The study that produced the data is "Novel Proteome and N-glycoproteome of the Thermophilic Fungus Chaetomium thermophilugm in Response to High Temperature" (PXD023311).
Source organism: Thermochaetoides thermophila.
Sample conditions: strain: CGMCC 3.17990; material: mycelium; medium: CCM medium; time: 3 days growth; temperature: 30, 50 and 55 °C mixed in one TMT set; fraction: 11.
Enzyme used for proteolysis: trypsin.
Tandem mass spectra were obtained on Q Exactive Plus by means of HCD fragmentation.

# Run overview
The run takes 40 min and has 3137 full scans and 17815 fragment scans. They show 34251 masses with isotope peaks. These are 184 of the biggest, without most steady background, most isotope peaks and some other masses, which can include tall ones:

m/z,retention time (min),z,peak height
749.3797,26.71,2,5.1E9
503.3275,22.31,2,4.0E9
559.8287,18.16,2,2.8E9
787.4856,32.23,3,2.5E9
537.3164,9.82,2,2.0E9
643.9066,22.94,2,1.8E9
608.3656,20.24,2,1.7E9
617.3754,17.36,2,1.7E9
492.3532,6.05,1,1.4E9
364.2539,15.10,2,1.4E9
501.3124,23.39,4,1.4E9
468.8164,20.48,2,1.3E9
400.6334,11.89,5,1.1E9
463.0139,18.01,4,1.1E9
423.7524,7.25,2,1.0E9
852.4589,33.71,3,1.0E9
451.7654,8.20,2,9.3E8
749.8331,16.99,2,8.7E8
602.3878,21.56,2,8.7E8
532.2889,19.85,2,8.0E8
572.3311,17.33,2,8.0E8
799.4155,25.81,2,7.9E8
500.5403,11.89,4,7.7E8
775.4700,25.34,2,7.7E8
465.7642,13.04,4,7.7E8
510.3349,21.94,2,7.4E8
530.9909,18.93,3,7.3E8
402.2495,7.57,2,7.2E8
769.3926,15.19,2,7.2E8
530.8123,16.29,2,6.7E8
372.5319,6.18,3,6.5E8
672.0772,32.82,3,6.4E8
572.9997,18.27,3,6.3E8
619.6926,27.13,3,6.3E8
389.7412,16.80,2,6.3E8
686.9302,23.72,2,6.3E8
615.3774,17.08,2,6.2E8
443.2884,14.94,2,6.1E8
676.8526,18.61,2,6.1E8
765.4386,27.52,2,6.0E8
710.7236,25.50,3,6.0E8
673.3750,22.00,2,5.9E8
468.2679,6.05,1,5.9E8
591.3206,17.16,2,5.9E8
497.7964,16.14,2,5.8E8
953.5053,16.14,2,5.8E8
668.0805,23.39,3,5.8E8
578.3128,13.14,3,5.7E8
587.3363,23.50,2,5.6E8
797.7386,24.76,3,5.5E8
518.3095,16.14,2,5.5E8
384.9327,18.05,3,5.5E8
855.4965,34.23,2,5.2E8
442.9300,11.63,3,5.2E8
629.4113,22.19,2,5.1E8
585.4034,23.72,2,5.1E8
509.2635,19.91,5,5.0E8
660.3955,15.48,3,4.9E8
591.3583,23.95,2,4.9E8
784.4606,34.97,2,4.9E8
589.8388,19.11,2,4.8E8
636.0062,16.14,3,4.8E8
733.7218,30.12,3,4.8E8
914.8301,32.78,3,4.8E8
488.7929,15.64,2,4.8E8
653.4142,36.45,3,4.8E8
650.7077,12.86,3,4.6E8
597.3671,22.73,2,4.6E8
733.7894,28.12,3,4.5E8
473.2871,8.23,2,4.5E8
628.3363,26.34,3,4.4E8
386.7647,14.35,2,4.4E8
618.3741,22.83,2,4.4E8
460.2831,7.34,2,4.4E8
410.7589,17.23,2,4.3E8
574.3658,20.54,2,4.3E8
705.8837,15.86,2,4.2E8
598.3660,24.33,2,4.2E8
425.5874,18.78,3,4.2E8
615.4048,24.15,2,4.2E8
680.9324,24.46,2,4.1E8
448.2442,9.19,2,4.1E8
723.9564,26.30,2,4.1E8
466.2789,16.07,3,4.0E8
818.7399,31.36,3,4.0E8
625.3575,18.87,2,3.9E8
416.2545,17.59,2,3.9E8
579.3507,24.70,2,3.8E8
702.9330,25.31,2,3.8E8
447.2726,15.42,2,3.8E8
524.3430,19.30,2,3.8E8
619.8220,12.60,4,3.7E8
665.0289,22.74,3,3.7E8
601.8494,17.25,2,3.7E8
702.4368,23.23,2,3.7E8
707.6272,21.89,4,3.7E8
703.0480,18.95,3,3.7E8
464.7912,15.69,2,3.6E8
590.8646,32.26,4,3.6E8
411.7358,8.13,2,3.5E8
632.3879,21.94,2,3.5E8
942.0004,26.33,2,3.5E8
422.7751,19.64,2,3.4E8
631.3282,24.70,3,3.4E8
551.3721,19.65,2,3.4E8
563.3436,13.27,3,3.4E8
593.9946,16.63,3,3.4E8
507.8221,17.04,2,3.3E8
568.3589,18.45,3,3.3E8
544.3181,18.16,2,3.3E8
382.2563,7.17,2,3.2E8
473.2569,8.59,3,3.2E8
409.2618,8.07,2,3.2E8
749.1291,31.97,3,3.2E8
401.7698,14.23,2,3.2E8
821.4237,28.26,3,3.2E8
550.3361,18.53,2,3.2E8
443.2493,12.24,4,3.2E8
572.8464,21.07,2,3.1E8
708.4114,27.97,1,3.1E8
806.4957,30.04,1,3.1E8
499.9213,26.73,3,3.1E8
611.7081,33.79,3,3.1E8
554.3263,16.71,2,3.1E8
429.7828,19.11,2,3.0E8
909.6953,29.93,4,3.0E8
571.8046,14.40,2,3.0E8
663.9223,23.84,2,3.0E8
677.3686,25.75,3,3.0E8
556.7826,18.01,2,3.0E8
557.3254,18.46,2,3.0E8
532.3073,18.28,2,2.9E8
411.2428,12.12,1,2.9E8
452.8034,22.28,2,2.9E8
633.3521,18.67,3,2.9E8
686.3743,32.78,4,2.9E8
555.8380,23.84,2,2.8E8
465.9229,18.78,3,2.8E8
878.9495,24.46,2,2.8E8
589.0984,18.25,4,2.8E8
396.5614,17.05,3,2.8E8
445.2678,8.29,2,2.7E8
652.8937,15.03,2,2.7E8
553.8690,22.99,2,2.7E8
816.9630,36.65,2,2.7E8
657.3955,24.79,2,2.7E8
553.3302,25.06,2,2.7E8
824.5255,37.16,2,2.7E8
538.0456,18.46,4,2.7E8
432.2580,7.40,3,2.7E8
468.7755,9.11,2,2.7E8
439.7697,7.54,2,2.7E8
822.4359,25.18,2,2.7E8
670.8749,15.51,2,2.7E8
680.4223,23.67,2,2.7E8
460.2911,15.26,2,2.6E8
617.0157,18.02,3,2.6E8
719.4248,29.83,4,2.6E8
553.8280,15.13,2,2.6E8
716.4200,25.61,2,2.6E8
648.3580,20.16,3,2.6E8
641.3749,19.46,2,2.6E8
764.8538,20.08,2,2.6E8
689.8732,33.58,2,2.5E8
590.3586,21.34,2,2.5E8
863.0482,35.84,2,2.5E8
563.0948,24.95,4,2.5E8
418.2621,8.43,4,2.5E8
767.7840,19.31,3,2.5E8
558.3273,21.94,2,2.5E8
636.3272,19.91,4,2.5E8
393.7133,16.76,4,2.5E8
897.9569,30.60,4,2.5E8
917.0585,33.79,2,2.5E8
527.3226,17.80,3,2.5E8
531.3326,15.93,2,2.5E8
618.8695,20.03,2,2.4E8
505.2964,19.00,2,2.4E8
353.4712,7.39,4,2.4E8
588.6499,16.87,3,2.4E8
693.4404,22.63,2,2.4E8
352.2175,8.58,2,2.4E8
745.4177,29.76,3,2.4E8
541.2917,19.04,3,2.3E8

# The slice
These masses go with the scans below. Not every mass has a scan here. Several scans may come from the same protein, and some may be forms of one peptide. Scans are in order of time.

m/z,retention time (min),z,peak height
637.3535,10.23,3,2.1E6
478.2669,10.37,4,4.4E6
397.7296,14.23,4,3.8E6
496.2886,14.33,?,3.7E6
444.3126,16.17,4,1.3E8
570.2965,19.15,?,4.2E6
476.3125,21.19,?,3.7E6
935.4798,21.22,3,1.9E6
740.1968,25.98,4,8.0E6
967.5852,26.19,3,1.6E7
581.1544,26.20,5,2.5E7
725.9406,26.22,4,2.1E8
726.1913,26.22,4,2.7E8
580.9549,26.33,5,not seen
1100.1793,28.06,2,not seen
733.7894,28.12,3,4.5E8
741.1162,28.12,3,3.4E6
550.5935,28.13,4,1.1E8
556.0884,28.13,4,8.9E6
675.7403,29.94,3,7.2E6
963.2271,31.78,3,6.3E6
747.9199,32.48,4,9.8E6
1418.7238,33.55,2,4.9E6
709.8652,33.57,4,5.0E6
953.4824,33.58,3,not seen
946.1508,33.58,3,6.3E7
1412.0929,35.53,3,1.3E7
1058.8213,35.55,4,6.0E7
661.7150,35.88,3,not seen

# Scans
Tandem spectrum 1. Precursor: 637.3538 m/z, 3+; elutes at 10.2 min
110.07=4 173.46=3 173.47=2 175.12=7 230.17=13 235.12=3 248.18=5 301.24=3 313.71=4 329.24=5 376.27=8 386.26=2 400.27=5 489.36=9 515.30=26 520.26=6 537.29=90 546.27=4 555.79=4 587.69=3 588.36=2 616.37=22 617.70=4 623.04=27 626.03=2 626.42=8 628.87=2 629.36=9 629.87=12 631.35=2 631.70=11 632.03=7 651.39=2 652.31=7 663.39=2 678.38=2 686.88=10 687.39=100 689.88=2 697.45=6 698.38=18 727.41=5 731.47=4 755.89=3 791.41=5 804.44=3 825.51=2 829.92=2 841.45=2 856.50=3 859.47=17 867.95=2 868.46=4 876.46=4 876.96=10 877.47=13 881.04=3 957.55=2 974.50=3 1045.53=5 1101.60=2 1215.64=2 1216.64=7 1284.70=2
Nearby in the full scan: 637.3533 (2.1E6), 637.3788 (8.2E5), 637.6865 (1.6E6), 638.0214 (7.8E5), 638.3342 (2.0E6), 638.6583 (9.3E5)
Assignments: y1 (175.12) | y4 (537.29) | y5 (652.31) | y10 2+ (698.38) | y11 2+ (755.89) | y12 2+ (791.41) | b1 (329.24) | b2 (400.27) | b3 (515.30) | b8 2+ (629.87) | b9 2+ (687.39) | b11 2+ (804.44) | b12 2+ (868.46) | y4-NH3 (520.26) | b9-H2O 2+ (678.38) | b12-H2O 2+ (859.47) | a1 (301.24) | precursor-H2O 3+ (631.35) | internal-PH (235.12) | immonium H (110.07) | tag ion (230.17)
Proposed peptide: (tmt)-VAN(deam)GTLK(tmt)DDPHQR
Assignment confidence: 0.99

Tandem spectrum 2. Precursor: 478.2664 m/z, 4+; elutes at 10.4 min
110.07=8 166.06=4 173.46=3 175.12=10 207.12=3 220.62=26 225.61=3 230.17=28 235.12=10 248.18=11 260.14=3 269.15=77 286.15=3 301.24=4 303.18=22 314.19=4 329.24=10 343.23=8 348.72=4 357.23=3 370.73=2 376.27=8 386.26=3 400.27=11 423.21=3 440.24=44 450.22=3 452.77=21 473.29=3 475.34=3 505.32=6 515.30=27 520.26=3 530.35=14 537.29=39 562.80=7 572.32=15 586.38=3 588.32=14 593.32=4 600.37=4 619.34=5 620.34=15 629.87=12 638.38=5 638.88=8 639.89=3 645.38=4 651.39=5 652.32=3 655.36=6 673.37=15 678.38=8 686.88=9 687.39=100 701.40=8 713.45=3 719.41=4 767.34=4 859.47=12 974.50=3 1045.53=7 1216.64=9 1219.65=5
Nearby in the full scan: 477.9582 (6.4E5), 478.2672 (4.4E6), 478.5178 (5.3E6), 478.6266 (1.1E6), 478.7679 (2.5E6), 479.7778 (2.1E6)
Same neutral mass as scan 1, at another charge and at about the same time. Recurring here: scan 1's b1, b2, b3, b8 2+, b9 2+, y1, y4 and y5.
Assignments: y1 (175.12) | y2 (303.18) | y3 (440.24) | y3 2+ (220.62) | y4 (537.29) | y4 2+ (269.15) | y5 (652.32) | y6 (767.34) | y7 2+ (562.80) | y8 2+ (619.34) | b1 (329.24) | b2 (400.27) | b3 (515.30) | b4 (572.32) | b5 (673.37) | b8 2+ (629.87) | b9 2+ (687.39) | y2-NH3 (286.15) | y3-NH3 (423.21) | y4-NH3 (520.26) | b5-H2O (655.36) | b9-H2O 2+ (678.38) | b12-H2O 2+ (859.47) | a1 (301.24) | a5 (645.38) | internal-PH-CO (207.12) | internal-PH (235.12) | internal-K(tmt)D (473.29) | internal-LK(tmt)D (586.38) | internal-K(tmt)DD (588.32) | internal-LK(tmt)DD (701.40) | immonium H (110.07) | tag ion (230.17)
Proposed peptide: (tmt)-VAN(deam)GTLK(tmt)DDPHQR
Assignment confidence: 0.99

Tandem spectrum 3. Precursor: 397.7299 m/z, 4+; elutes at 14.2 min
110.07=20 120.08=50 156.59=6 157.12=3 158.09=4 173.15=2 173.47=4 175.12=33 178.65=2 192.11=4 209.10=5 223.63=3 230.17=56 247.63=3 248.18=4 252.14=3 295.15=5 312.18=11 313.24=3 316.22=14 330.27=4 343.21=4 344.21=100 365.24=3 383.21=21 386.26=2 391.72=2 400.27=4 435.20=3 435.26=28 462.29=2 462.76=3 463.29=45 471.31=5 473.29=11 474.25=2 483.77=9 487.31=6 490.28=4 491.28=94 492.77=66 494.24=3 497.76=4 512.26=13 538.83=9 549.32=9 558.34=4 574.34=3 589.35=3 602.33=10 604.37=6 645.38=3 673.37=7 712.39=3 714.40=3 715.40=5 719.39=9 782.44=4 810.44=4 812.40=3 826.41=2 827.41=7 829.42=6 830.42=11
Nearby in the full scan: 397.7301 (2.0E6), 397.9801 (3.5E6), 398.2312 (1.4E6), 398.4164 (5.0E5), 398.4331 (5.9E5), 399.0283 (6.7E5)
Assignments: y1 (175.12) | y2 (312.18) | y2 2+ (156.59) | y3 (383.21) | y3 2+ (192.11) | y4 (512.26) | y5 2+ (435.26) | y6 2+ (492.77) | y7 2+ (549.32) | b1 (344.21) | b2 (491.28) | b3 (604.37) | b4 (719.39) | b5 2+ (538.83) | y1-NH3 (158.09) | y2-NH3 (295.15) | y4-H2O (494.24) | y4-H2O 2+ (247.63) | y6-H2O 2+ (483.77) | b2-NH3 (474.25) | a1 (316.22) | a2 (463.29) | internal-AH (209.10) | internal-DK(tmt) (473.29) | internal-K(tmt)E (487.31) | internal-K(tmt)EA (558.34) | internal-DK(tmt)E (602.33) | internal-DK(tmt)EA (673.37) | immonium H (110.07) | immonium F (120.08) | tag ion (230.17)
Proposed peptide: (tmt)-NFLDK(tmt)EAHR
Assignment confidence: 0.99

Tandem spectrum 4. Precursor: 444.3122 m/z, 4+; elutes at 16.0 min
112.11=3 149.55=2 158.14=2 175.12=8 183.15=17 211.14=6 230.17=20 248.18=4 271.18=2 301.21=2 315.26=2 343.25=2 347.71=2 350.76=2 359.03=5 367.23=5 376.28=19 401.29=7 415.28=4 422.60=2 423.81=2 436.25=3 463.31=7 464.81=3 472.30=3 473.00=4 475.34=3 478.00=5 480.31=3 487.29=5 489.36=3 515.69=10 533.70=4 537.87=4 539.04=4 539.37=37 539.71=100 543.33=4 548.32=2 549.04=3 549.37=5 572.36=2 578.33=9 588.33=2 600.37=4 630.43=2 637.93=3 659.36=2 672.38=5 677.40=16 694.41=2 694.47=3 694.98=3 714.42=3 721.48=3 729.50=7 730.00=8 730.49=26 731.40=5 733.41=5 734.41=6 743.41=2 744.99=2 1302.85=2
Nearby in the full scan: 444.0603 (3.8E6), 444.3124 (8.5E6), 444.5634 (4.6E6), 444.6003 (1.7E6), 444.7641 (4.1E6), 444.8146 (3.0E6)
Assignments: nothing assigned
Proposed peptide: unknown

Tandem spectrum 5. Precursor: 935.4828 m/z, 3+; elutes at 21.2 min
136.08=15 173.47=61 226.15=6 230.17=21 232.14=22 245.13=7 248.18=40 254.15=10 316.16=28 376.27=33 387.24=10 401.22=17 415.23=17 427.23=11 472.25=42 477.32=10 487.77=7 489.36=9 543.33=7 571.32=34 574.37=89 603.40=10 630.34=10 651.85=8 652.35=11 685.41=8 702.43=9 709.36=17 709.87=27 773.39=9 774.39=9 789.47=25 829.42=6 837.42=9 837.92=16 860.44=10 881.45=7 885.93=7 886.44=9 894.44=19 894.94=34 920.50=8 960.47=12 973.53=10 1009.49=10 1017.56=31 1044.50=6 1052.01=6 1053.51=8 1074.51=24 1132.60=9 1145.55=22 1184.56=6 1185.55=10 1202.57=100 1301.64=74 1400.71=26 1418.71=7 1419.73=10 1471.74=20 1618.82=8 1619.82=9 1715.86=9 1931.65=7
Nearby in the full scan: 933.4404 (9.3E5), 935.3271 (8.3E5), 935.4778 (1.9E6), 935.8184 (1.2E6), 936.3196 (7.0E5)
Assignments: y1 (376.27) | y2 (477.32) | y3 (574.37) | y4 (702.43) | y5 (789.47) | y6 (920.50) | y7 (1017.56) | b3 (630.34) | b5 (860.44) | b6 (973.53) | b9 2+ (651.85) | b10 2+ (709.36) | b11 2+ (773.39) | b12 2+ (837.42) | b13 2+ (894.44) | b16 2+ (1052.01) | y4-NH3 (685.41) | b13-NH3 2+ (885.93) | tag ion (230.17) | b9 2+ isotope (652.35) | b10 2+ isotope (709.87) | b12 2+ isotope (837.92) | b13-NH3 2+ isotope (886.44) | b13 2+ isotope (894.94)
Proposed peptide: (tmt)-REDMVILTDDQQNPMSQPTK(tmt)
Assignment confidence: 0.99

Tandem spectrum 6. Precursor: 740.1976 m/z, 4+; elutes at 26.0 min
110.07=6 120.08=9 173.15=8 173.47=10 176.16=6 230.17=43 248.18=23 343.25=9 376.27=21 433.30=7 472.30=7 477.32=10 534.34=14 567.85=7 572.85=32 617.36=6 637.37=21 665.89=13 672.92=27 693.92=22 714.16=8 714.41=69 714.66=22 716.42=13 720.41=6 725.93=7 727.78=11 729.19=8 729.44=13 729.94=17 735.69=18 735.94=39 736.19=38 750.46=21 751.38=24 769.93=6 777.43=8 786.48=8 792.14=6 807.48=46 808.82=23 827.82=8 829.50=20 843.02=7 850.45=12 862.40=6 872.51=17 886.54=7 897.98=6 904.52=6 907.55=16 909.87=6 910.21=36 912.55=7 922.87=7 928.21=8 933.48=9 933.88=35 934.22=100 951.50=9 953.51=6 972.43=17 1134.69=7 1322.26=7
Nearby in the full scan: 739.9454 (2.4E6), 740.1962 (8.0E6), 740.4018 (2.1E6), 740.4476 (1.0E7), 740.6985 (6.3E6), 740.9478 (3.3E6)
Assignments: y1 (376.27) | y2 (477.32) | y4 (777.43) | y5 (1134.69) | y5 2+ (567.85) | y7 2+ (672.92) | y8 2+ (729.94) | y9 2+ (786.48) | y10 2+ (843.02) | y11 2+ (907.55) | y15 3+ (829.50) | y16 3+ (872.51) | b1 (343.25) | b2 (472.30) | b6 2+ (572.85) | b7 2+ (637.37) | b8 2+ (693.92) | b9 2+ (750.46) | b10 2+ (807.48) | b12 2+ (912.55) | b13 3+ (727.78) | b15 3+ (827.82) | precursor-H2O 4+ (735.69) | precursor-NH3 4+ (735.94) | tag ion (230.17) | precursor-NH3 4+ isotope (736.19)
Proposed peptide: (tmt)-LEISK(tmt)DELLNPIK(tmt)QD(cam)TK(tmt)
Assignment confidence: 0.65
Other candidates: anything else (prob. 0.35)

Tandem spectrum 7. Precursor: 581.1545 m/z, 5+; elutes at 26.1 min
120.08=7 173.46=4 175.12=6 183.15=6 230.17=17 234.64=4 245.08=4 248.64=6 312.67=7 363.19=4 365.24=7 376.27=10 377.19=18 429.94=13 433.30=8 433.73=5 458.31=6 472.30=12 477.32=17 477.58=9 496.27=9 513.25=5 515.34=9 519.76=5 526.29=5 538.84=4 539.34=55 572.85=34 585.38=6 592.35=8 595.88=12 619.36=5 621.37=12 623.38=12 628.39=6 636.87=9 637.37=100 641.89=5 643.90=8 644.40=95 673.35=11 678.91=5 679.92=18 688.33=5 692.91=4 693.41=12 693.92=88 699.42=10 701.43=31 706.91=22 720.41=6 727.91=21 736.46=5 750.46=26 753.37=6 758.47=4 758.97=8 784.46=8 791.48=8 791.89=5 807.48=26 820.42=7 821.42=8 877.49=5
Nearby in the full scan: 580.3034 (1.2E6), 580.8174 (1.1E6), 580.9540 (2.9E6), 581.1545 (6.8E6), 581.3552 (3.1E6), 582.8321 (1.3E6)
Assignments: y1 (376.27) | y2 (477.32) | y3 (592.35) | y4 (720.41) | y5 2+ (539.34) | y6 2+ (595.88) | y7 2+ (644.40) | y7 3+ (429.94) | y8 2+ (701.43) | b2 (472.30) | b3 (585.38) | b5 2+ (515.34) | b6 2+ (572.85) | b7 2+ (637.37) | b8 2+ (693.92) | b9 2+ (750.46) | b10 2+ (807.48) | y8-NH3 2+ (692.91) | internal-DE (245.08) | tag ion (230.17) | y8-NH3 2+ isotope (693.41)
Proposed peptide: (tmt)-LEISK(tmt)DELLNPIK(tmt)QDTK(tmt) picked at isotope +1
Assignment confidence: 0.99

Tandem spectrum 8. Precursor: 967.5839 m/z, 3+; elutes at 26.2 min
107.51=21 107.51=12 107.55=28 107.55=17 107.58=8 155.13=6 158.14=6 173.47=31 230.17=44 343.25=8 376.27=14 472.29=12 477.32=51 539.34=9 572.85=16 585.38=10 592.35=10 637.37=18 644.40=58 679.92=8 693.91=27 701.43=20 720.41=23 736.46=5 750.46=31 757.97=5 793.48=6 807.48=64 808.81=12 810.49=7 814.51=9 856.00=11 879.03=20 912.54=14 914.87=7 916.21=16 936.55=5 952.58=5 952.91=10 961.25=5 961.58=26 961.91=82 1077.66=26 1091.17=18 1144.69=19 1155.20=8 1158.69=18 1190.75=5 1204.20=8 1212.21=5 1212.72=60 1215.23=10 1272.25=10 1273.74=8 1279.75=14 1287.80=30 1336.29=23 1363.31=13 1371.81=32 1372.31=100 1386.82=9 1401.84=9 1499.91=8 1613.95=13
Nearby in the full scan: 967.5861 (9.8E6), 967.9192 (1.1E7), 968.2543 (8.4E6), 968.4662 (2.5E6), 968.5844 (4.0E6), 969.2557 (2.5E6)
Assignments: y1 (376.27) | y2 (477.32) | y3 (592.35) | y4 (720.41) | y5 (1077.66) | y5 2+ (539.34) | y6 (1190.75) | y7 (1287.80) | y7 2+ (644.40) | y8 (1401.84) | y8 2+ (701.43) | y9 2+ (757.97) | y10 2+ (814.51) | y11 2+ (879.03) | y12 2+ (936.55) | y14 2+ (1158.69) | y15 2+ (1215.23) | y15 3+ (810.49) | y16 2+ (1279.75) | b1 (343.25) | b2 (472.29) | b3 (585.38) | b6 (1144.69) | b6 2+ (572.85) | b7 (1273.74) | b7 2+ (637.37) | b8 (1386.82) | b8 2+ (693.91) | b9 (1499.91) | b9 2+ (750.46) | b10 (1613.95) | b10 2+ (807.48) | b11 2+ (856.00) | b12 2+ (912.54) | b13 2+ (1091.17) | b14 2+ (1155.20) | b15 2+ (1212.72) | b15-NH3 2+ (1204.20) | precursor-H2O 3+ (961.58) | precursor-NH3 3+ (961.91) | tag ion (230.17)
Proposed peptide: (tmt)-LEISK(tmt)DELLNPIK(tmt)QDTK(tmt)
Assignment confidence: 0.99

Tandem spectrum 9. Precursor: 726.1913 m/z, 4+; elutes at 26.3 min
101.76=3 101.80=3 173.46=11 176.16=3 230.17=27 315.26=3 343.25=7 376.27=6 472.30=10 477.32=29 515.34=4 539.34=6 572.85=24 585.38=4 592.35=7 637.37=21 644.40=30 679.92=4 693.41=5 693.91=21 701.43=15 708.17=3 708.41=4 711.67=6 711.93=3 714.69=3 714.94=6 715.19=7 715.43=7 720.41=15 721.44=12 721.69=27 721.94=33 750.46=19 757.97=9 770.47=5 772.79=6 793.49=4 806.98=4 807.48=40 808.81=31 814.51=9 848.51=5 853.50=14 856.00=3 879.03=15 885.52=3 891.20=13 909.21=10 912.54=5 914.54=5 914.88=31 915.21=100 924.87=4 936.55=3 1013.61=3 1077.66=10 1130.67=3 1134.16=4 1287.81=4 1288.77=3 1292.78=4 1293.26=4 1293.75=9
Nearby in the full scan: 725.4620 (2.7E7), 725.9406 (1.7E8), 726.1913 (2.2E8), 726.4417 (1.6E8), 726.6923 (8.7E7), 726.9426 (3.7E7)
Assignments: y1 (376.27) | y2 (477.32) | y3 (592.35) | y4 (720.41) | y5 (1077.66) | y5 2+ (539.34) | y7 (1287.81) | y7 2+ (644.40) | y8 2+ (701.43) | y9 2+ (757.97) | y10 2+ (814.51) | y11 2+ (879.03) | y12 2+ (936.55) | y14 3+ (772.79) | y16 3+ (853.50) | b1 (343.25) | b2 (472.30) | b3 (585.38) | b5 2+ (515.34) | b6 2+ (572.85) | b7 2+ (637.37) | b8 2+ (693.91) | b9 2+ (750.46) | b10 2+ (807.48) | b11 2+ (856.00) | b12 2+ (912.54) | b14 3+ (770.47) | b15 3+ (808.81) | a1 (315.26) | precursor-H2O 4+ (721.44) | precursor-NH3 4+ (721.69) | tag ion (230.17) | precursor-NH3 4+ isotope (721.94)
Proposed peptide: (tmt)-LEISK(tmt)DELLNPIK(tmt)QDTK(tmt) picked at isotope +1
Assignment confidence: 0.99

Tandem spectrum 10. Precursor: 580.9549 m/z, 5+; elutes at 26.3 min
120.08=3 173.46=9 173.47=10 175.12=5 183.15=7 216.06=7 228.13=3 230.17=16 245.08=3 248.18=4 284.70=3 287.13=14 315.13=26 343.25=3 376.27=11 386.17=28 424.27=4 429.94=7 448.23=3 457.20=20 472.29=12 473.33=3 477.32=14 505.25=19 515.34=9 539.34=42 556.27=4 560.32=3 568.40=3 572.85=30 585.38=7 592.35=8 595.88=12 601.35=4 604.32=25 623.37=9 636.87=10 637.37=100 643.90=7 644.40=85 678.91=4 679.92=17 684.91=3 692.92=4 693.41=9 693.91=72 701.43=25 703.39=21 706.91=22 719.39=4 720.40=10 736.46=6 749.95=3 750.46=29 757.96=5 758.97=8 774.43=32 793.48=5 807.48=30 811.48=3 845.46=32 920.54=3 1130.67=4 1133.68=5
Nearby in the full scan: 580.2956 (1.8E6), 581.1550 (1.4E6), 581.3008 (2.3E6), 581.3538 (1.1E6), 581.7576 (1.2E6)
The same neutral mass as scan 8, in a different charge state and at about the same time. Shared peaks include that scan's y1, y2, y3, y4, y5 2+, y7 2+, y8 2+ and y9 2+.
Assignments: y1 (376.27) | y2 (477.32) | y3 (592.35) | y4 (720.40) | y5 2+ (539.34) | y6 2+ (595.88) | y7 2+ (644.40) | y7 3+ (429.94) | y8 2+ (701.43) | y9 2+ (757.96) | b1 (343.25) | b2 (472.29) | b3 (585.38) | b5 2+ (515.34) | b6 2+ (572.85) | b7 2+ (637.37) | b8 2+ (693.91) | b9 2+ (750.46) | b10 2+ (807.48) | y8-NH3 2+ (692.92) | b8-H2O 2+ (684.91) | internal-LN (228.13) | internal-DE (245.08) | internal-SK(tmt)D (560.32) | internal-PIK(tmt) (568.40) | internal-K(tmt)QD (601.35) | internal-PIK(tmt)QD (811.48) | tag ion (230.17)
Proposed peptide: (tmt)-LEISK(tmt)DELLNPIK(tmt)QDTK(tmt)
Assignment confidence: 0.99

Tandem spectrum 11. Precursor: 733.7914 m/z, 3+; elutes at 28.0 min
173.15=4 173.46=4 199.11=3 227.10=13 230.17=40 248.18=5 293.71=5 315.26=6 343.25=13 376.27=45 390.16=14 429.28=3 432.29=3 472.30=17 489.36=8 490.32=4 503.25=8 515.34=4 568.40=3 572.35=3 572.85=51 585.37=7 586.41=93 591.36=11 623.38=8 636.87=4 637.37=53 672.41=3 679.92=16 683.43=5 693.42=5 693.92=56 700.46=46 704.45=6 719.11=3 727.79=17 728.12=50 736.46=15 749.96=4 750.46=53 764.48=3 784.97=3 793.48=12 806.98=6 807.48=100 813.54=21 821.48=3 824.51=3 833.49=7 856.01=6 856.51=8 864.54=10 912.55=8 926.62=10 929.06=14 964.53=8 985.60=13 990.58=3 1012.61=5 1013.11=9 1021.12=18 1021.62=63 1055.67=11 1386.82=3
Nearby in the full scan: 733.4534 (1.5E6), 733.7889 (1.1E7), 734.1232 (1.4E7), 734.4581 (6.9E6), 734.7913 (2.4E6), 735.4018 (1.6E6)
Compared with scan 8, the neutral mass is about 701.38 Da lighter. Shared peaks include that scan's b7 2+, b8, b8 2+, b9 2+, b10 2+, b11 2+, b12 2+ and y1. Shifted by that mass, divided by the ion's charge: that scan's y7 to 586.41 (y3 here), y7 2+ to 293.71 (y3 2+ here), y8 to 700.46 (y4 here), y15 2+ to 864.54 (y11 2+ here), y16 2+ to 929.06 (y12 2+ here).
Assignments: y1 (376.27) | y2 (489.36) | y3 (586.41) | y3 2+ (293.71) | y4 (700.46) | y5 (813.54) | y6 (926.62) | y7 (1055.67) | y9 2+ (764.48) | y11 2+ (864.54) | y12 2+ (929.06) | b1 (343.25) | b2 (472.30) | b4 (672.41) | b5 2+ (515.34) | b6 2+ (572.85) | b7 2+ (637.37) | b8 (1386.82) | b8 2+ (693.92) | b9 2+ (750.46) | b10 2+ (807.48) | b11 2+ (856.01) | b12 2+ (912.55) | y3-H2O (568.40) | y4-NH3 (683.43) | a1 (315.26) | precursor-H2O 3+ (727.79) | precursor-NH3 3+ (728.12) | tag ion (230.17) | b11 2+ isotope (856.51)
Proposed peptide: (tmt)-LEISK(tmt)DELLNPIK(tmt)
Assignment confidence: 0.99

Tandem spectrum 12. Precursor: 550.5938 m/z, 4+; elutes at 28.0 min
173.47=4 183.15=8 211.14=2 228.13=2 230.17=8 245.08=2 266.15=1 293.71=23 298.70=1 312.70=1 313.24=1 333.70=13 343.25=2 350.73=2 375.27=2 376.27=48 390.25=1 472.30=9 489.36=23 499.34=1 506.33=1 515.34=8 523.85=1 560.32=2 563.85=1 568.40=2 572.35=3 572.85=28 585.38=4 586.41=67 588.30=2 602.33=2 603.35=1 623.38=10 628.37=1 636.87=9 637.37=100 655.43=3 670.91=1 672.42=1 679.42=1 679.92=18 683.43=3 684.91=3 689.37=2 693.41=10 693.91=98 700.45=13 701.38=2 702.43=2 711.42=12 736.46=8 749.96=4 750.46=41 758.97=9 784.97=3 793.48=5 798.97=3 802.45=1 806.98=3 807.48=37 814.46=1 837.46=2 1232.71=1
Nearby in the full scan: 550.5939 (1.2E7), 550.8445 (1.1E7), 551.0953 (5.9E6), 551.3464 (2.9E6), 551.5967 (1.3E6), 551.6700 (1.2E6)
Same neutral mass as scan 11, in a different charge state and at about the same time. The peaks in common include that scan's b8 2+, b9 2+, b10 2+, y1, y2, y3, y3 2+ and y4.
Assignments: y1 (376.27) | y2 (489.36) | y3 (586.41) | y3 2+ (293.71) | y4 (700.45) | y4 2+ (350.73) | b1 (343.25) | b2 (472.30) | b3 (585.38) | b5 2+ (515.34) | b6 2+ (572.85) | b7 2+ (637.37) | b8 2+ (693.91) | b9 2+ (750.46) | b10 2+ (807.48) | y3-H2O (568.40) | y4-NH3 (683.43) | b5-H2O 2+ (506.33) | b6-H2O 2+ (563.85) | b7-H2O 2+ (628.37) | b8-H2O 2+ (684.91) | b10-NH3 2+ (798.97) | internal-PI-CO (183.15) | internal-PI (211.14) | internal-LN (228.13) | internal-DE (245.08) | internal-SK(tmt)D (560.32) | internal-K(tmt)DE (602.33) | internal-SK(tmt)DE (689.37) | tag ion (230.17)
Proposed peptide: (tmt)-LEISK(tmt)DELLNPIK(tmt)
Assignment confidence: 0.99
Likely also present: (tmt)-GWDLLPHSDLIR, 3+, precursor 550.98. Ions: b3 (588.30) | y5 (603.35) | b4 (701.38) | b5 (814.46) | y7 (837.46)

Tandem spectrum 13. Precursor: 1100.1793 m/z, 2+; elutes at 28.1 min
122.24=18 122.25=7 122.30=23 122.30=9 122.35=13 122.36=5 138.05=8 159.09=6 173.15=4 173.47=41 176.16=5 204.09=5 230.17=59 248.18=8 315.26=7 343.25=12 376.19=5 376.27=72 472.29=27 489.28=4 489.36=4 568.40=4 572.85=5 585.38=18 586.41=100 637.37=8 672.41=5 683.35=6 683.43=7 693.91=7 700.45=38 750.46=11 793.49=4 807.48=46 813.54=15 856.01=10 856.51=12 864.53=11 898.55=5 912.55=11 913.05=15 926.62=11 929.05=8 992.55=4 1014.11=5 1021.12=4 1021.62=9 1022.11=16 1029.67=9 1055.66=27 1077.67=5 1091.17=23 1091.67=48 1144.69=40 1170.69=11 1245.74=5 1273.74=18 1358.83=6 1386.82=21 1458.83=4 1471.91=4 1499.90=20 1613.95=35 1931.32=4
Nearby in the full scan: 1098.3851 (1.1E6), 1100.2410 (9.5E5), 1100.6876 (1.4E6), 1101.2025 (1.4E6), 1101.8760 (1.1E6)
Same neutral mass as scan 12, at another charge and at about the same time. The peaks in common include scan 12's b7 2+, b8 2+, b9 2+, b10 2+, y1, y2, y3 and y4.
Assignments: y1 (376.27) | y2 (489.36) | y3 (586.41) | y4 (700.45) | y5 (813.54) | y6 (926.62) | y7 (1055.66) | y8 (1170.69) | y11 2+ (864.53) | y12 2+ (929.05) | b1 (343.25) | b2 (472.29) | b3 (585.38) | b4 (672.41) | b5 (1029.67) | b6 (1144.69) | b6 2+ (572.85) | b7 (1273.74) | b7 2+ (637.37) | b8 (1386.82) | b8 2+ (693.91) | b9 (1499.90) | b9 2+ (750.46) | b10 (1613.95) | b10 2+ (807.48) | b11 2+ (856.01) | b12 2+ (912.55) | y3-H2O (568.40) | y4-NH3 (683.43) | a1 (315.26) | a7 (1245.74) | a8 (1358.83) | a9 (1471.91) | precursor-H2O 2+ (1091.17) | precursor-NH3 2+ (1091.67) | tag ion (230.17) | b11 2+ isotope (856.51) | b12 2+ isotope (913.05)
Proposed peptide: (tmt)-LEISK(tmt)DELLNPIK(tmt)
Assignment confidence: 0.99

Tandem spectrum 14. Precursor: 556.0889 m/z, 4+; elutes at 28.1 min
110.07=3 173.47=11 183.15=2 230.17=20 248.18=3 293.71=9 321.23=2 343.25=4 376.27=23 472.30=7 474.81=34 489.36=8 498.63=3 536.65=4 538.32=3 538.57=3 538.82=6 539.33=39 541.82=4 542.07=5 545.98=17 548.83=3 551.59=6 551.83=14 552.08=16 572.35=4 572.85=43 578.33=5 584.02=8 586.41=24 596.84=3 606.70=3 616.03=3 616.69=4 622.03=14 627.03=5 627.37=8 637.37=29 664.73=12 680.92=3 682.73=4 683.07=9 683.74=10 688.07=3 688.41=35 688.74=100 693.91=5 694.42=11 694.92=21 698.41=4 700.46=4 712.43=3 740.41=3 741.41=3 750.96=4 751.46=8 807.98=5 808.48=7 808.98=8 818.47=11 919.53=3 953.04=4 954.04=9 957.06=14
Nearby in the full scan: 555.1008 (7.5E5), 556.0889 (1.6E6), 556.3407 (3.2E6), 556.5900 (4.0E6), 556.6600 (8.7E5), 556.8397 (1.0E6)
Assignments: nothing assigned
Proposed peptide: unidentified

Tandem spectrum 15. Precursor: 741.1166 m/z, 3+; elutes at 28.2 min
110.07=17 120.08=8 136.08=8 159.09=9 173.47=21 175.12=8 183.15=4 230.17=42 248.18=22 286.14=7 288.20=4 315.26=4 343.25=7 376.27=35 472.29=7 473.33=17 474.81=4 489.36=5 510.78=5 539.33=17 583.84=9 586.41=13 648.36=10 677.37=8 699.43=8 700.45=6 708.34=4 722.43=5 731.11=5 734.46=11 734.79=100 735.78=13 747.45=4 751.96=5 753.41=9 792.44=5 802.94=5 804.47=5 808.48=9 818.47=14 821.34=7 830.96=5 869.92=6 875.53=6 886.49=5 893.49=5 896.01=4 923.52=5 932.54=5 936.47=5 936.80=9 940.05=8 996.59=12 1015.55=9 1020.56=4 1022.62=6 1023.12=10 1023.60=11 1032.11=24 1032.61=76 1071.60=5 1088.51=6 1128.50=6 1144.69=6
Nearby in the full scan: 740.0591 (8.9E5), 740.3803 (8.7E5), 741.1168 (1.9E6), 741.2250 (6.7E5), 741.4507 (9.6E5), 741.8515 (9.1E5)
Compared with scan 11, the neutral mass is about 21.98 Da heavier. Recurring here: scan 11's b1, b2, y1, y2, y3 and y4. Moved by the same mass, divided by the ion's charge: scan 11's b7 2+ to 648.36, b10 2+ to 818.47, y11 2+ to 875.53, y12 2+ to 940.05.
Assignments: y1 (376.27) | y2 (489.36) | y3 (586.41) | y4 (700.45) | y7 2+ (539.33) | y11 2+ (875.53) | y12 2+ (940.05) | b1 (343.25) | b2 (472.29) | b6 (1144.69) | b7 2+ (648.36) | b10 2+ (818.47) | a1 (315.26) | tag ion (230.17)
Proposed peptide: (tmt)-LEISK(tmt)DELLNPIK(tmt) and a sodium ion in place of a proton (+21.982 Da), position not fixed by the fragments
Assignment confidence: 0.90

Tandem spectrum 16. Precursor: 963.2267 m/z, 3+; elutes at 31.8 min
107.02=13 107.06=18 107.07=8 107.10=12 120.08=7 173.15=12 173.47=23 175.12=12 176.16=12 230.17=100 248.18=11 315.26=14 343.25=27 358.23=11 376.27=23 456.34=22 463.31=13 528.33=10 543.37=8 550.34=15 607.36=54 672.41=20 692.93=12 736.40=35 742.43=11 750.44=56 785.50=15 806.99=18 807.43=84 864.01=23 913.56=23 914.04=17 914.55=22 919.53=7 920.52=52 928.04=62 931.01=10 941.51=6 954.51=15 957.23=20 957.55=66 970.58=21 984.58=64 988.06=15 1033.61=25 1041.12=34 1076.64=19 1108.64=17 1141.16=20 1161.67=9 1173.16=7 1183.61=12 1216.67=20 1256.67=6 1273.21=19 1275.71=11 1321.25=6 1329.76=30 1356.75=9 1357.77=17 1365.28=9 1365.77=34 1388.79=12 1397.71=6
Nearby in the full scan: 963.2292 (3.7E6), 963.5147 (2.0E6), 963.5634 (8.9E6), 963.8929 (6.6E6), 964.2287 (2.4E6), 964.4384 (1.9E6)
Assignments: y1 (376.27) | y2 (463.31) | y3 (550.34) | y4 (607.36) | y5 (736.40) | y6 (807.43) | y7 (920.52) | y8 (1033.61) | y9 (1161.67) | y10 (1275.71) | y11 (1388.79) | y14 2+ (988.06) | y16 2+ (1108.64) | y17 2+ (1173.16) | y18 2+ (1216.67) | y19 2+ (1273.21) | b1 (343.25) | b2 (456.34) | b3 (543.37) | b4 (672.41) | b5 (785.50) | b6 (913.56) | b7 (970.58) | b9 2+ (750.44) | b10 2+ (806.99) | b11 2+ (864.01) | b12 2+ (928.04) | b13 2+ (984.58) | b14 2+ (1041.12) | b15 2+ (1076.64) | b16 2+ (1141.16) | b12-NH3 2+ (919.53) | a1 (315.26) | precursor-H2O 3+ (957.23) | precursor-NH3 3+ (957.55) | tag ion (230.17)
Proposed peptide: (tmt)-LLSELQGK(tmt)D(cam)INQLIAEGSSK(tmt)
Assignment confidence: 0.70
Other candidates: anything else (prob. 0.30)

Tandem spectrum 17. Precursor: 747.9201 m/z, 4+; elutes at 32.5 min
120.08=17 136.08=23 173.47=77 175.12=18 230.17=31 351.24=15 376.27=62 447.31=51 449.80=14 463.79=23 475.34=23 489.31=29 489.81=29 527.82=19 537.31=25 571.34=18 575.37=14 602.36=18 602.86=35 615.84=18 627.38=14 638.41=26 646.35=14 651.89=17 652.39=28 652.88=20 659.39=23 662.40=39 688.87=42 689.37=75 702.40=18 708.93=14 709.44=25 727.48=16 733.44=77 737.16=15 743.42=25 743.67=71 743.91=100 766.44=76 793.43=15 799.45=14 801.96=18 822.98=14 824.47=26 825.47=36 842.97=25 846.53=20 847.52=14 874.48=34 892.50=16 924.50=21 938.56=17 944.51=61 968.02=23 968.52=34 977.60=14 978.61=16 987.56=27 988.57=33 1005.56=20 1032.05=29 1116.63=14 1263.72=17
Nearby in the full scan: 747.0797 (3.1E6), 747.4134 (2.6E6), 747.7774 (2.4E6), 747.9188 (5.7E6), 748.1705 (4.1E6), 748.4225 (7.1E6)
Assignments: y1 (175.12) | y5 (646.35) | y13 2+ (793.43) | y14 2+ (842.97) | y15 2+ (924.50) | y16 2+ (968.02) | y17 2+ (1032.05) | b2 2+ (351.24) | b4 2+ (463.79) | b5 2+ (527.82) | b6 2+ (571.34) | b8 2+ (702.40) | b9 2+ (766.44) | b10 2+ (822.98) | precursor-H2O 4+ (743.42) | precursor-NH3 4+ (743.67) | immonium Y (136.08) | tag ion (230.17) | precursor-NH3 4+ isotope (743.91) | y16 2+ isotope (968.52)
Proposed peptide: (tmt)-K(tmt)NPQQSYVQLLNSIRDELQTR
Assignment confidence: 0.99

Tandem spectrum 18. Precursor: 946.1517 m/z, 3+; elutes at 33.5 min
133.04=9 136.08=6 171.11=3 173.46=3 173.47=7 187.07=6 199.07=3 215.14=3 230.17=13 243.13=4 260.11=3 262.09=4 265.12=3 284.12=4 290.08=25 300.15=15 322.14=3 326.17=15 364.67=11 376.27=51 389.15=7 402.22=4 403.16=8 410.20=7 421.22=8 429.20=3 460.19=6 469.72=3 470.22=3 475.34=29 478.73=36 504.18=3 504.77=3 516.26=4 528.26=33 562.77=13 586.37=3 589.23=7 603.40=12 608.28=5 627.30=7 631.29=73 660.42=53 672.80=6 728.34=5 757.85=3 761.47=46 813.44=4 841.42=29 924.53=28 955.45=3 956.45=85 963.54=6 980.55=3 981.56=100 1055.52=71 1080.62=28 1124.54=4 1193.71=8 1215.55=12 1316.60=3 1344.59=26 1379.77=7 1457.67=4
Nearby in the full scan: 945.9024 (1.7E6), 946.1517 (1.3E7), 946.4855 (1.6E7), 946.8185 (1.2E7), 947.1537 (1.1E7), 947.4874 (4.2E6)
Assignments: y1 (376.27) | y2 (475.34) | y3 (603.40) | y4 (660.42) | y5 (761.47) | y6 (924.53) | y7 (981.56) | y8 (1080.62) | y9 (1193.71) | y11 (1379.77) | b2 (402.22) | b3 (516.26) | b4 (631.29) | b5 (728.34) | b6 (841.42) | b7 (956.45) | b8 (1055.52) | b9 (1215.55) | b10 (1344.59) | b11 (1457.67) | y3-NH3 (586.37) | y7-H2O (963.54) | a10 (1316.60) | internal-IG (171.11) | internal-GE (187.07) | internal-EI-CO (215.14) | internal-EI (243.13) | internal-VC(cam) (260.11) | internal-C(cam)E-CO (262.09) | internal-YT (265.12) | internal-C(cam)E (290.08) | internal-EIG (300.15) | internal-GYT (322.14) | internal-DPL (326.17) | internal-VC(cam)E (389.15) | internal-C(cam)EI (403.16) | internal-EIGE (429.20) | internal-C(cam)EIG (460.19) | internal-DVC(cam)E (504.18) | immonium C(cam) (133.04) | immonium Y (136.08) | tag ion (230.17)
Proposed peptide: (tmt)-GDNDPLDVC(cam)EIGELVGYTGQVK(tmt)
Assignment confidence: 0.99

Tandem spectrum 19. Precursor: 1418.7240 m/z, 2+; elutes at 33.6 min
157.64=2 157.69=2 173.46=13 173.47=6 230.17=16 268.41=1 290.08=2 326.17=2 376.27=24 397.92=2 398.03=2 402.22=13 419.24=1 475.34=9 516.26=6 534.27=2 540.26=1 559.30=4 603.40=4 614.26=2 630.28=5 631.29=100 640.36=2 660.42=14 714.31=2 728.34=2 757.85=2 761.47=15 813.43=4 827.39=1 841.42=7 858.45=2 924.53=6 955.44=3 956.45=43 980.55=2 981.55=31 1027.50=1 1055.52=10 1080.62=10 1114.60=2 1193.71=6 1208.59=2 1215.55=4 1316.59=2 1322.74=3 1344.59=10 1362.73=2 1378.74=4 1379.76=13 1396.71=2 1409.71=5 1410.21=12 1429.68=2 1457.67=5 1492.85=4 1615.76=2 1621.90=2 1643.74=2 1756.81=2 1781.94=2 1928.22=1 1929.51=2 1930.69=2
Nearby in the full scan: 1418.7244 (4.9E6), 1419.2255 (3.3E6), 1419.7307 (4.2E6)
Same neutral mass as scan 18, at another charge and at about the same time. Recurring here: scan 18's y3, y4, y5, y6, y7, y8, y9 and y11.
Assignments: y1 (376.27) | y2 (475.34) | y3 (603.40) | y4 (660.42) | y5 (761.47) | y6 (924.53) | y7 (981.55) | y8 (1080.62) | y9 (1193.71) | y10 (1322.74) | y11 (1379.76) | y12 (1492.85) | y13 (1621.90) | y14 (1781.94) | b2 (402.22) | b3 (516.26) | b4 (631.29) | b5 (728.34) | b6 (841.42) | b7 (956.45) | b8 (1055.52) | b9 (1215.55) | b10 (1344.59) | b11 (1457.67) | b13 (1643.74) | b14 (1756.81) | y11-NH3 (1362.73) | b4-NH3 (614.26) | a6 (813.43) | a10 (1316.59) | a11 (1429.68) | precursor-H2O 2+ (1409.71) | precursor-NH3 2+ (1410.21) | internal-C(cam)E (290.08) | internal-DPL (326.17) | internal-PLDVC(cam)E (714.31) | tag ion (230.17)
Proposed peptide: (tmt)-GDNDPLDVC(cam)EIGELVGYTGQVK(tmt)
Assignment confidence: 0.99

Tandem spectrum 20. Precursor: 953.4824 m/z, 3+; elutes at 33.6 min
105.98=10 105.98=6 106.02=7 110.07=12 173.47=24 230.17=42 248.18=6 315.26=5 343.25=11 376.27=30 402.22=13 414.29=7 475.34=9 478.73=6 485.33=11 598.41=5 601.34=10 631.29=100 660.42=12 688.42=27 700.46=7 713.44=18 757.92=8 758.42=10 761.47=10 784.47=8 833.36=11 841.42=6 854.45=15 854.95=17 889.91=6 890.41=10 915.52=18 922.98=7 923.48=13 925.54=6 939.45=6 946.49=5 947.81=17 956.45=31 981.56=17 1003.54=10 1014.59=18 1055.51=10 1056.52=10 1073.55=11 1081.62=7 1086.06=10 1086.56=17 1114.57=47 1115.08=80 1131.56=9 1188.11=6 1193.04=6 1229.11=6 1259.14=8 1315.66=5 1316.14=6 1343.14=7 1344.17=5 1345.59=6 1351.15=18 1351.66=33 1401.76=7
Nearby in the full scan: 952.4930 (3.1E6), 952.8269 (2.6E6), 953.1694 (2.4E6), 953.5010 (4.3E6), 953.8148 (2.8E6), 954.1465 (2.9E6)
Relative to scan 19, this peptide measures about 21.99 Da heavier. The peaks in common include scan 19's b6, b7, b8, y1, y2, y4, y5 and y7. Shifted by that mass: that scan's y11 to 1401.76.
Assignments: y1 (376.27) | y2 (475.34) | y4 (660.42) | y5 (761.47) | y7 (981.56) | y11 (1401.76) | y12 2+ (757.92) | y18 2+ (1114.57) | y20 2+ (1229.11) | b2 (402.22) | b4 (631.29) | b6 (841.42) | b7 (956.45) | b8 (1055.51) | precursor-NH3 3+ (947.81) | tag ion (230.17) | y12 2+ isotope (758.42) | b8 isotope (1056.52) | y18 2+ isotope (1115.08)
Proposed peptide: (tmt)-GDNDPLDVC(cam)EIGELVGYTGQVK(tmt) + a sodium ion in place of a proton (+21.982 Da) (site open)
Assignment confidence: 0.90

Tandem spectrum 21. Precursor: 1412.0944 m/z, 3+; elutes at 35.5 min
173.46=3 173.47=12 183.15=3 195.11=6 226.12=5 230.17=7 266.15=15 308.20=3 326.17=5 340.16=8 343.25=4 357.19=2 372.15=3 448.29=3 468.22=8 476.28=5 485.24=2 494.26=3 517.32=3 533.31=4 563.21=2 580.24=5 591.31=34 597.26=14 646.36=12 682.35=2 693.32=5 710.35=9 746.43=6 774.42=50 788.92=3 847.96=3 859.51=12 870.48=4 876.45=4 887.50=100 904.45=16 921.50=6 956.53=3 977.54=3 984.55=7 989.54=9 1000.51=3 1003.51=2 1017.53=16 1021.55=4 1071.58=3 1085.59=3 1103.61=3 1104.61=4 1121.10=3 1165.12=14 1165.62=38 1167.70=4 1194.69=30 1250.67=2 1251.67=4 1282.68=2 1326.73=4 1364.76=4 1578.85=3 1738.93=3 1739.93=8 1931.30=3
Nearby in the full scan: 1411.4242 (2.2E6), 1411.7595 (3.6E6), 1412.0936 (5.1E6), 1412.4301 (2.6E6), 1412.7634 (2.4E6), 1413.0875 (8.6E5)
Assignments: y10 (1326.73) | y14 (1738.93) | y20 2+ (1165.12) | b1 (343.25) | b3 (517.32) | b4 (646.36) | b5 (774.42) | b6 (887.50) | b7 (984.55) | b9 (1194.69) | a5 (746.43) | a6 (859.51) | internal-PP (195.11) | internal-PQ (226.12) | internal-PPA (266.15) | internal-LPP (308.20) | internal-PID (326.17) | internal-PQN (340.16) | internal-NQE (372.15) | internal-PQNQ (468.22) | internal-PPAPI (476.28) | internal-NQEL (485.24) | internal-PAPID (494.26) | internal-PPLPQ (533.31) | internal-PPAPID (591.31) | internal-PQNQE (597.26) | internal-PQNQEL (710.35) | internal-PSIDK(tmt)W (956.53) | tag ion (230.17) | y20 2+ isotope (1165.62) | y14 isotope (1739.93)
Proposed peptide: (tmt)-ISSEQLPPLPQNQELPPAPIDPSIDK(tmt)WFFISGAAA picked at isotope +2
Assignment confidence: 0.85
Other candidates: anything else (prob. 0.15)

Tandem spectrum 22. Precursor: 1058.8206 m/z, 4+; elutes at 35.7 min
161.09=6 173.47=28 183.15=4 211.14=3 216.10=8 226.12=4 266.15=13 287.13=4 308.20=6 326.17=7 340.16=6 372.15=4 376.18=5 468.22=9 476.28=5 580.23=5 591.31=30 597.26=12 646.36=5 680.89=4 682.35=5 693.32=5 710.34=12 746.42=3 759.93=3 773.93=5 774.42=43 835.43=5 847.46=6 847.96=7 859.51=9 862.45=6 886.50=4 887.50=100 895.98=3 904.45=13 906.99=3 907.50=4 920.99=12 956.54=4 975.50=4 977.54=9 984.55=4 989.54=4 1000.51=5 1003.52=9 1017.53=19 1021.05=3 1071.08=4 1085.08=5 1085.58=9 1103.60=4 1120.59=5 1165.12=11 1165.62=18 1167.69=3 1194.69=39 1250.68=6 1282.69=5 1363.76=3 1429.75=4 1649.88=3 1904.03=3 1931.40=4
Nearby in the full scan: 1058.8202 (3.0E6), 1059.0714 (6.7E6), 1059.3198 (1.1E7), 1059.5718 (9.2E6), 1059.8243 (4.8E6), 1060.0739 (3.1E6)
Assignments: y2 (161.09) | y5 (376.18) | y20 2+ (1165.12) | b4 (646.36) | b5 (774.42) | b6 (887.50) | b7 (984.55) | b9 (1194.69) | b15 (1904.03) | a5 (746.42) | a6 (859.51) | internal-SGA (216.10) | internal-PPA (266.15) | internal-SGAA (287.13) | internal-LPP (308.20) | internal-PID (326.17) | internal-PQN (340.16) | internal-NQE (372.15) | internal-PQNQ (468.22) | internal-PPAPI (476.28) | internal-PPAPID (591.31) | internal-PQNQE (597.26) | internal-PQNQEL (710.34) | internal-PSIDK(tmt)W (956.54) | y20 2+ isotope (1165.62)
Proposed peptide: (tmt)-ISSEQLPPLPQNQELPPAPIDPSIDK(tmt)WFFISGAAA
Assignment confidence: 0.60
Other candidates: anything else (prob. 0.40)

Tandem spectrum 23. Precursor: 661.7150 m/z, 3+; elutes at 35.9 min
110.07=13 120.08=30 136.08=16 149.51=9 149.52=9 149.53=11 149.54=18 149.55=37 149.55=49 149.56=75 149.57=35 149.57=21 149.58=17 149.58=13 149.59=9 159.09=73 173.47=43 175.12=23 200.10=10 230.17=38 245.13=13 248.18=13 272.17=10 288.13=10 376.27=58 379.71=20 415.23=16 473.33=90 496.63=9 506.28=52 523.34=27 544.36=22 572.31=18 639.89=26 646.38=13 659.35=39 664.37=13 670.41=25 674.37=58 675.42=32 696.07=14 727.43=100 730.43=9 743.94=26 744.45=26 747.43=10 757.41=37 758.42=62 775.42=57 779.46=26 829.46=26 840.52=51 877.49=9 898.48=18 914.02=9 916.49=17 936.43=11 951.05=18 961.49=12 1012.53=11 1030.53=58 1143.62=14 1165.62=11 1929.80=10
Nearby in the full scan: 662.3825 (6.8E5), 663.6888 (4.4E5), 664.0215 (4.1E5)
Assignments: y1 (376.27) | y2 (523.34) | y3 (670.41) | y4 (727.43) | y5 (840.52) | b5 (659.35) | b6 (758.42) | b7 (829.46) | b8 (916.49) | b9 (1030.53) | b10 (1143.62) | b8-H2O (898.48) | b9-H2O (1012.53) | a6 (730.43) | immonium F (120.08) | tag ion (230.17)
Proposed peptide: (tmt)-GDLSGVASNIIGFFK(tmt)
Assignment confidence: 0.99

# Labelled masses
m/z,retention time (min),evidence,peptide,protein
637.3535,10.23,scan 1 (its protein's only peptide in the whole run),(tmt)-VAN(deam)GTLK(tmt)DDPHQR,Uncharacterized protein (G0S7A0) (rests on one peptide)
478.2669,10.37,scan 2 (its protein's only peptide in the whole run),(tmt)-VAN(deam)GTLK(tmt)DDPHQR,Uncharacterized protein (G0S7A0) (rests on one peptide)
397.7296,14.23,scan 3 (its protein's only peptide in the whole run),(tmt)-NFLDK(tmt)EAHR,Amidophosphoribosyltransferase (G0SE51) (rests on one peptide)
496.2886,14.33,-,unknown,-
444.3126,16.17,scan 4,unknown,-
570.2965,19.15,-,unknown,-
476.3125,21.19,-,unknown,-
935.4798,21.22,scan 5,(tmt)-REDMVILTDDQQNPMSQPTK(tmt),Peptidase C14 caspase domain-containing protein (G0SB27)
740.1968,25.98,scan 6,(tmt)-LEISK(tmt)DELLNPIK(tmt)QD(cam)TK(tmt) (uncertain),"Inorganic pyrophosphatase (G0SBP3), if the peptide is right"
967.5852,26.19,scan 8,(tmt)-LEISK(tmt)DELLNPIK(tmt)QDTK(tmt),Inorganic pyrophosphatase (G0SBP3)
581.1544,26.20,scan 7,(tmt)-LEISK(tmt)DELLNPIK(tmt)QDTK(tmt) picked at isotope +1,Inorganic pyrophosphatase (G0SBP3)
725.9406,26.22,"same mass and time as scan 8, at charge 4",(tmt)-LEISK(tmt)DELLNPIK(tmt)QDTK(tmt),Inorganic pyrophosphatase (G0SBP3)
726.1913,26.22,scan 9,(tmt)-LEISK(tmt)DELLNPIK(tmt)QDTK(tmt) picked at isotope +1,Inorganic pyrophosphatase (G0SBP3)
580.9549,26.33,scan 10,(tmt)-LEISK(tmt)DELLNPIK(tmt)QDTK(tmt),Inorganic pyrophosphatase (G0SBP3)
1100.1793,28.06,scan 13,(tmt)-LEISK(tmt)DELLNPIK(tmt),Inorganic pyrophosphatase (G0SBP3)
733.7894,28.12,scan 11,(tmt)-LEISK(tmt)DELLNPIK(tmt),Inorganic pyrophosphatase (G0SBP3)
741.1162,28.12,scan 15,"(tmt)-LEISK(tmt)DELLNPIK(tmt) and a sodium ion in place of a proton (+21.982 Da), position not fixed by the fragments",Inorganic pyrophosphatase (G0SBP3)
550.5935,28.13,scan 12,(tmt)-LEISK(tmt)DELLNPIK(tmt),Inorganic pyrophosphatase (G0SBP3)
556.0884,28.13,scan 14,unknown,-
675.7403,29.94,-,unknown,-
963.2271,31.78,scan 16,(tmt)-LLSELQGK(tmt)D(cam)INQLIAEGSSK(tmt) (uncertain),"60S acidic ribosomal protein P2-like protein (G0S079), if the peptide is right"
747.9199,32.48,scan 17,(tmt)-K(tmt)NPQQSYVQLLNSIRDELQTR,Peptidase C14 caspase domain-containing protein (G0SB27)
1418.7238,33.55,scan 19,(tmt)-GDNDPLDVC(cam)EIGELVGYTGQVK(tmt),Inorganic pyrophosphatase (G0SBP3)
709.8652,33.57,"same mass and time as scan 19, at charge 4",(tmt)-GDNDPLDVC(cam)EIGELVGYTGQVK(tmt),Inorganic pyrophosphatase (G0SBP3)
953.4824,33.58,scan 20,"(tmt)-GDNDPLDVC(cam)EIGELVGYTGQVK(tmt), carrying a sodium ion in place of a proton (+21.982 Da) at an undetermined site",Inorganic pyrophosphatase (G0SBP3)
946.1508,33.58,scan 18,(tmt)-GDNDPLDVC(cam)EIGELVGYTGQVK(tmt),Inorganic pyrophosphatase (G0SBP3)
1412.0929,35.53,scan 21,(tmt)-ISSEQLPPLPQNQELPPAPIDPSIDK(tmt)WFFISGAAA picked at isotope +2,Inorganic pyrophosphatase (G0SBP3)
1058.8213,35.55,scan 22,(tmt)-ISSEQLPPLPQNQELPPAPIDPSIDK(tmt)WFFISGAAA (uncertain),"Inorganic pyrophosphatase (G0SBP3), if the peptide is right"
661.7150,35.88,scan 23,(tmt)-GDLSGVASNIIGFFK(tmt),Peptidase C14 caspase domain-containing protein (G0SB27)

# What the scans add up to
- Scans 5, 17 and 23: 3 peptides of Peptidase C14 caspase domain-containing protein (CTHT_0048660, G0SB27, Chaetomium thermophilum). These scans cover residues 235-254, 378-392 and 449-469 of its 492 residues.
- Scans 7, 8, 9, 10, 11, 12, 13, 15, 18, 19, 20 and 21: 4 peptides of Inorganic pyrophosphatase (CTHT_0054290, G0SBP3, Chaetomium thermophilum). These scans cover residues 156-172, 213-234 and 352-386 of its 386 residues. Scans 6 and 22 may belong here too.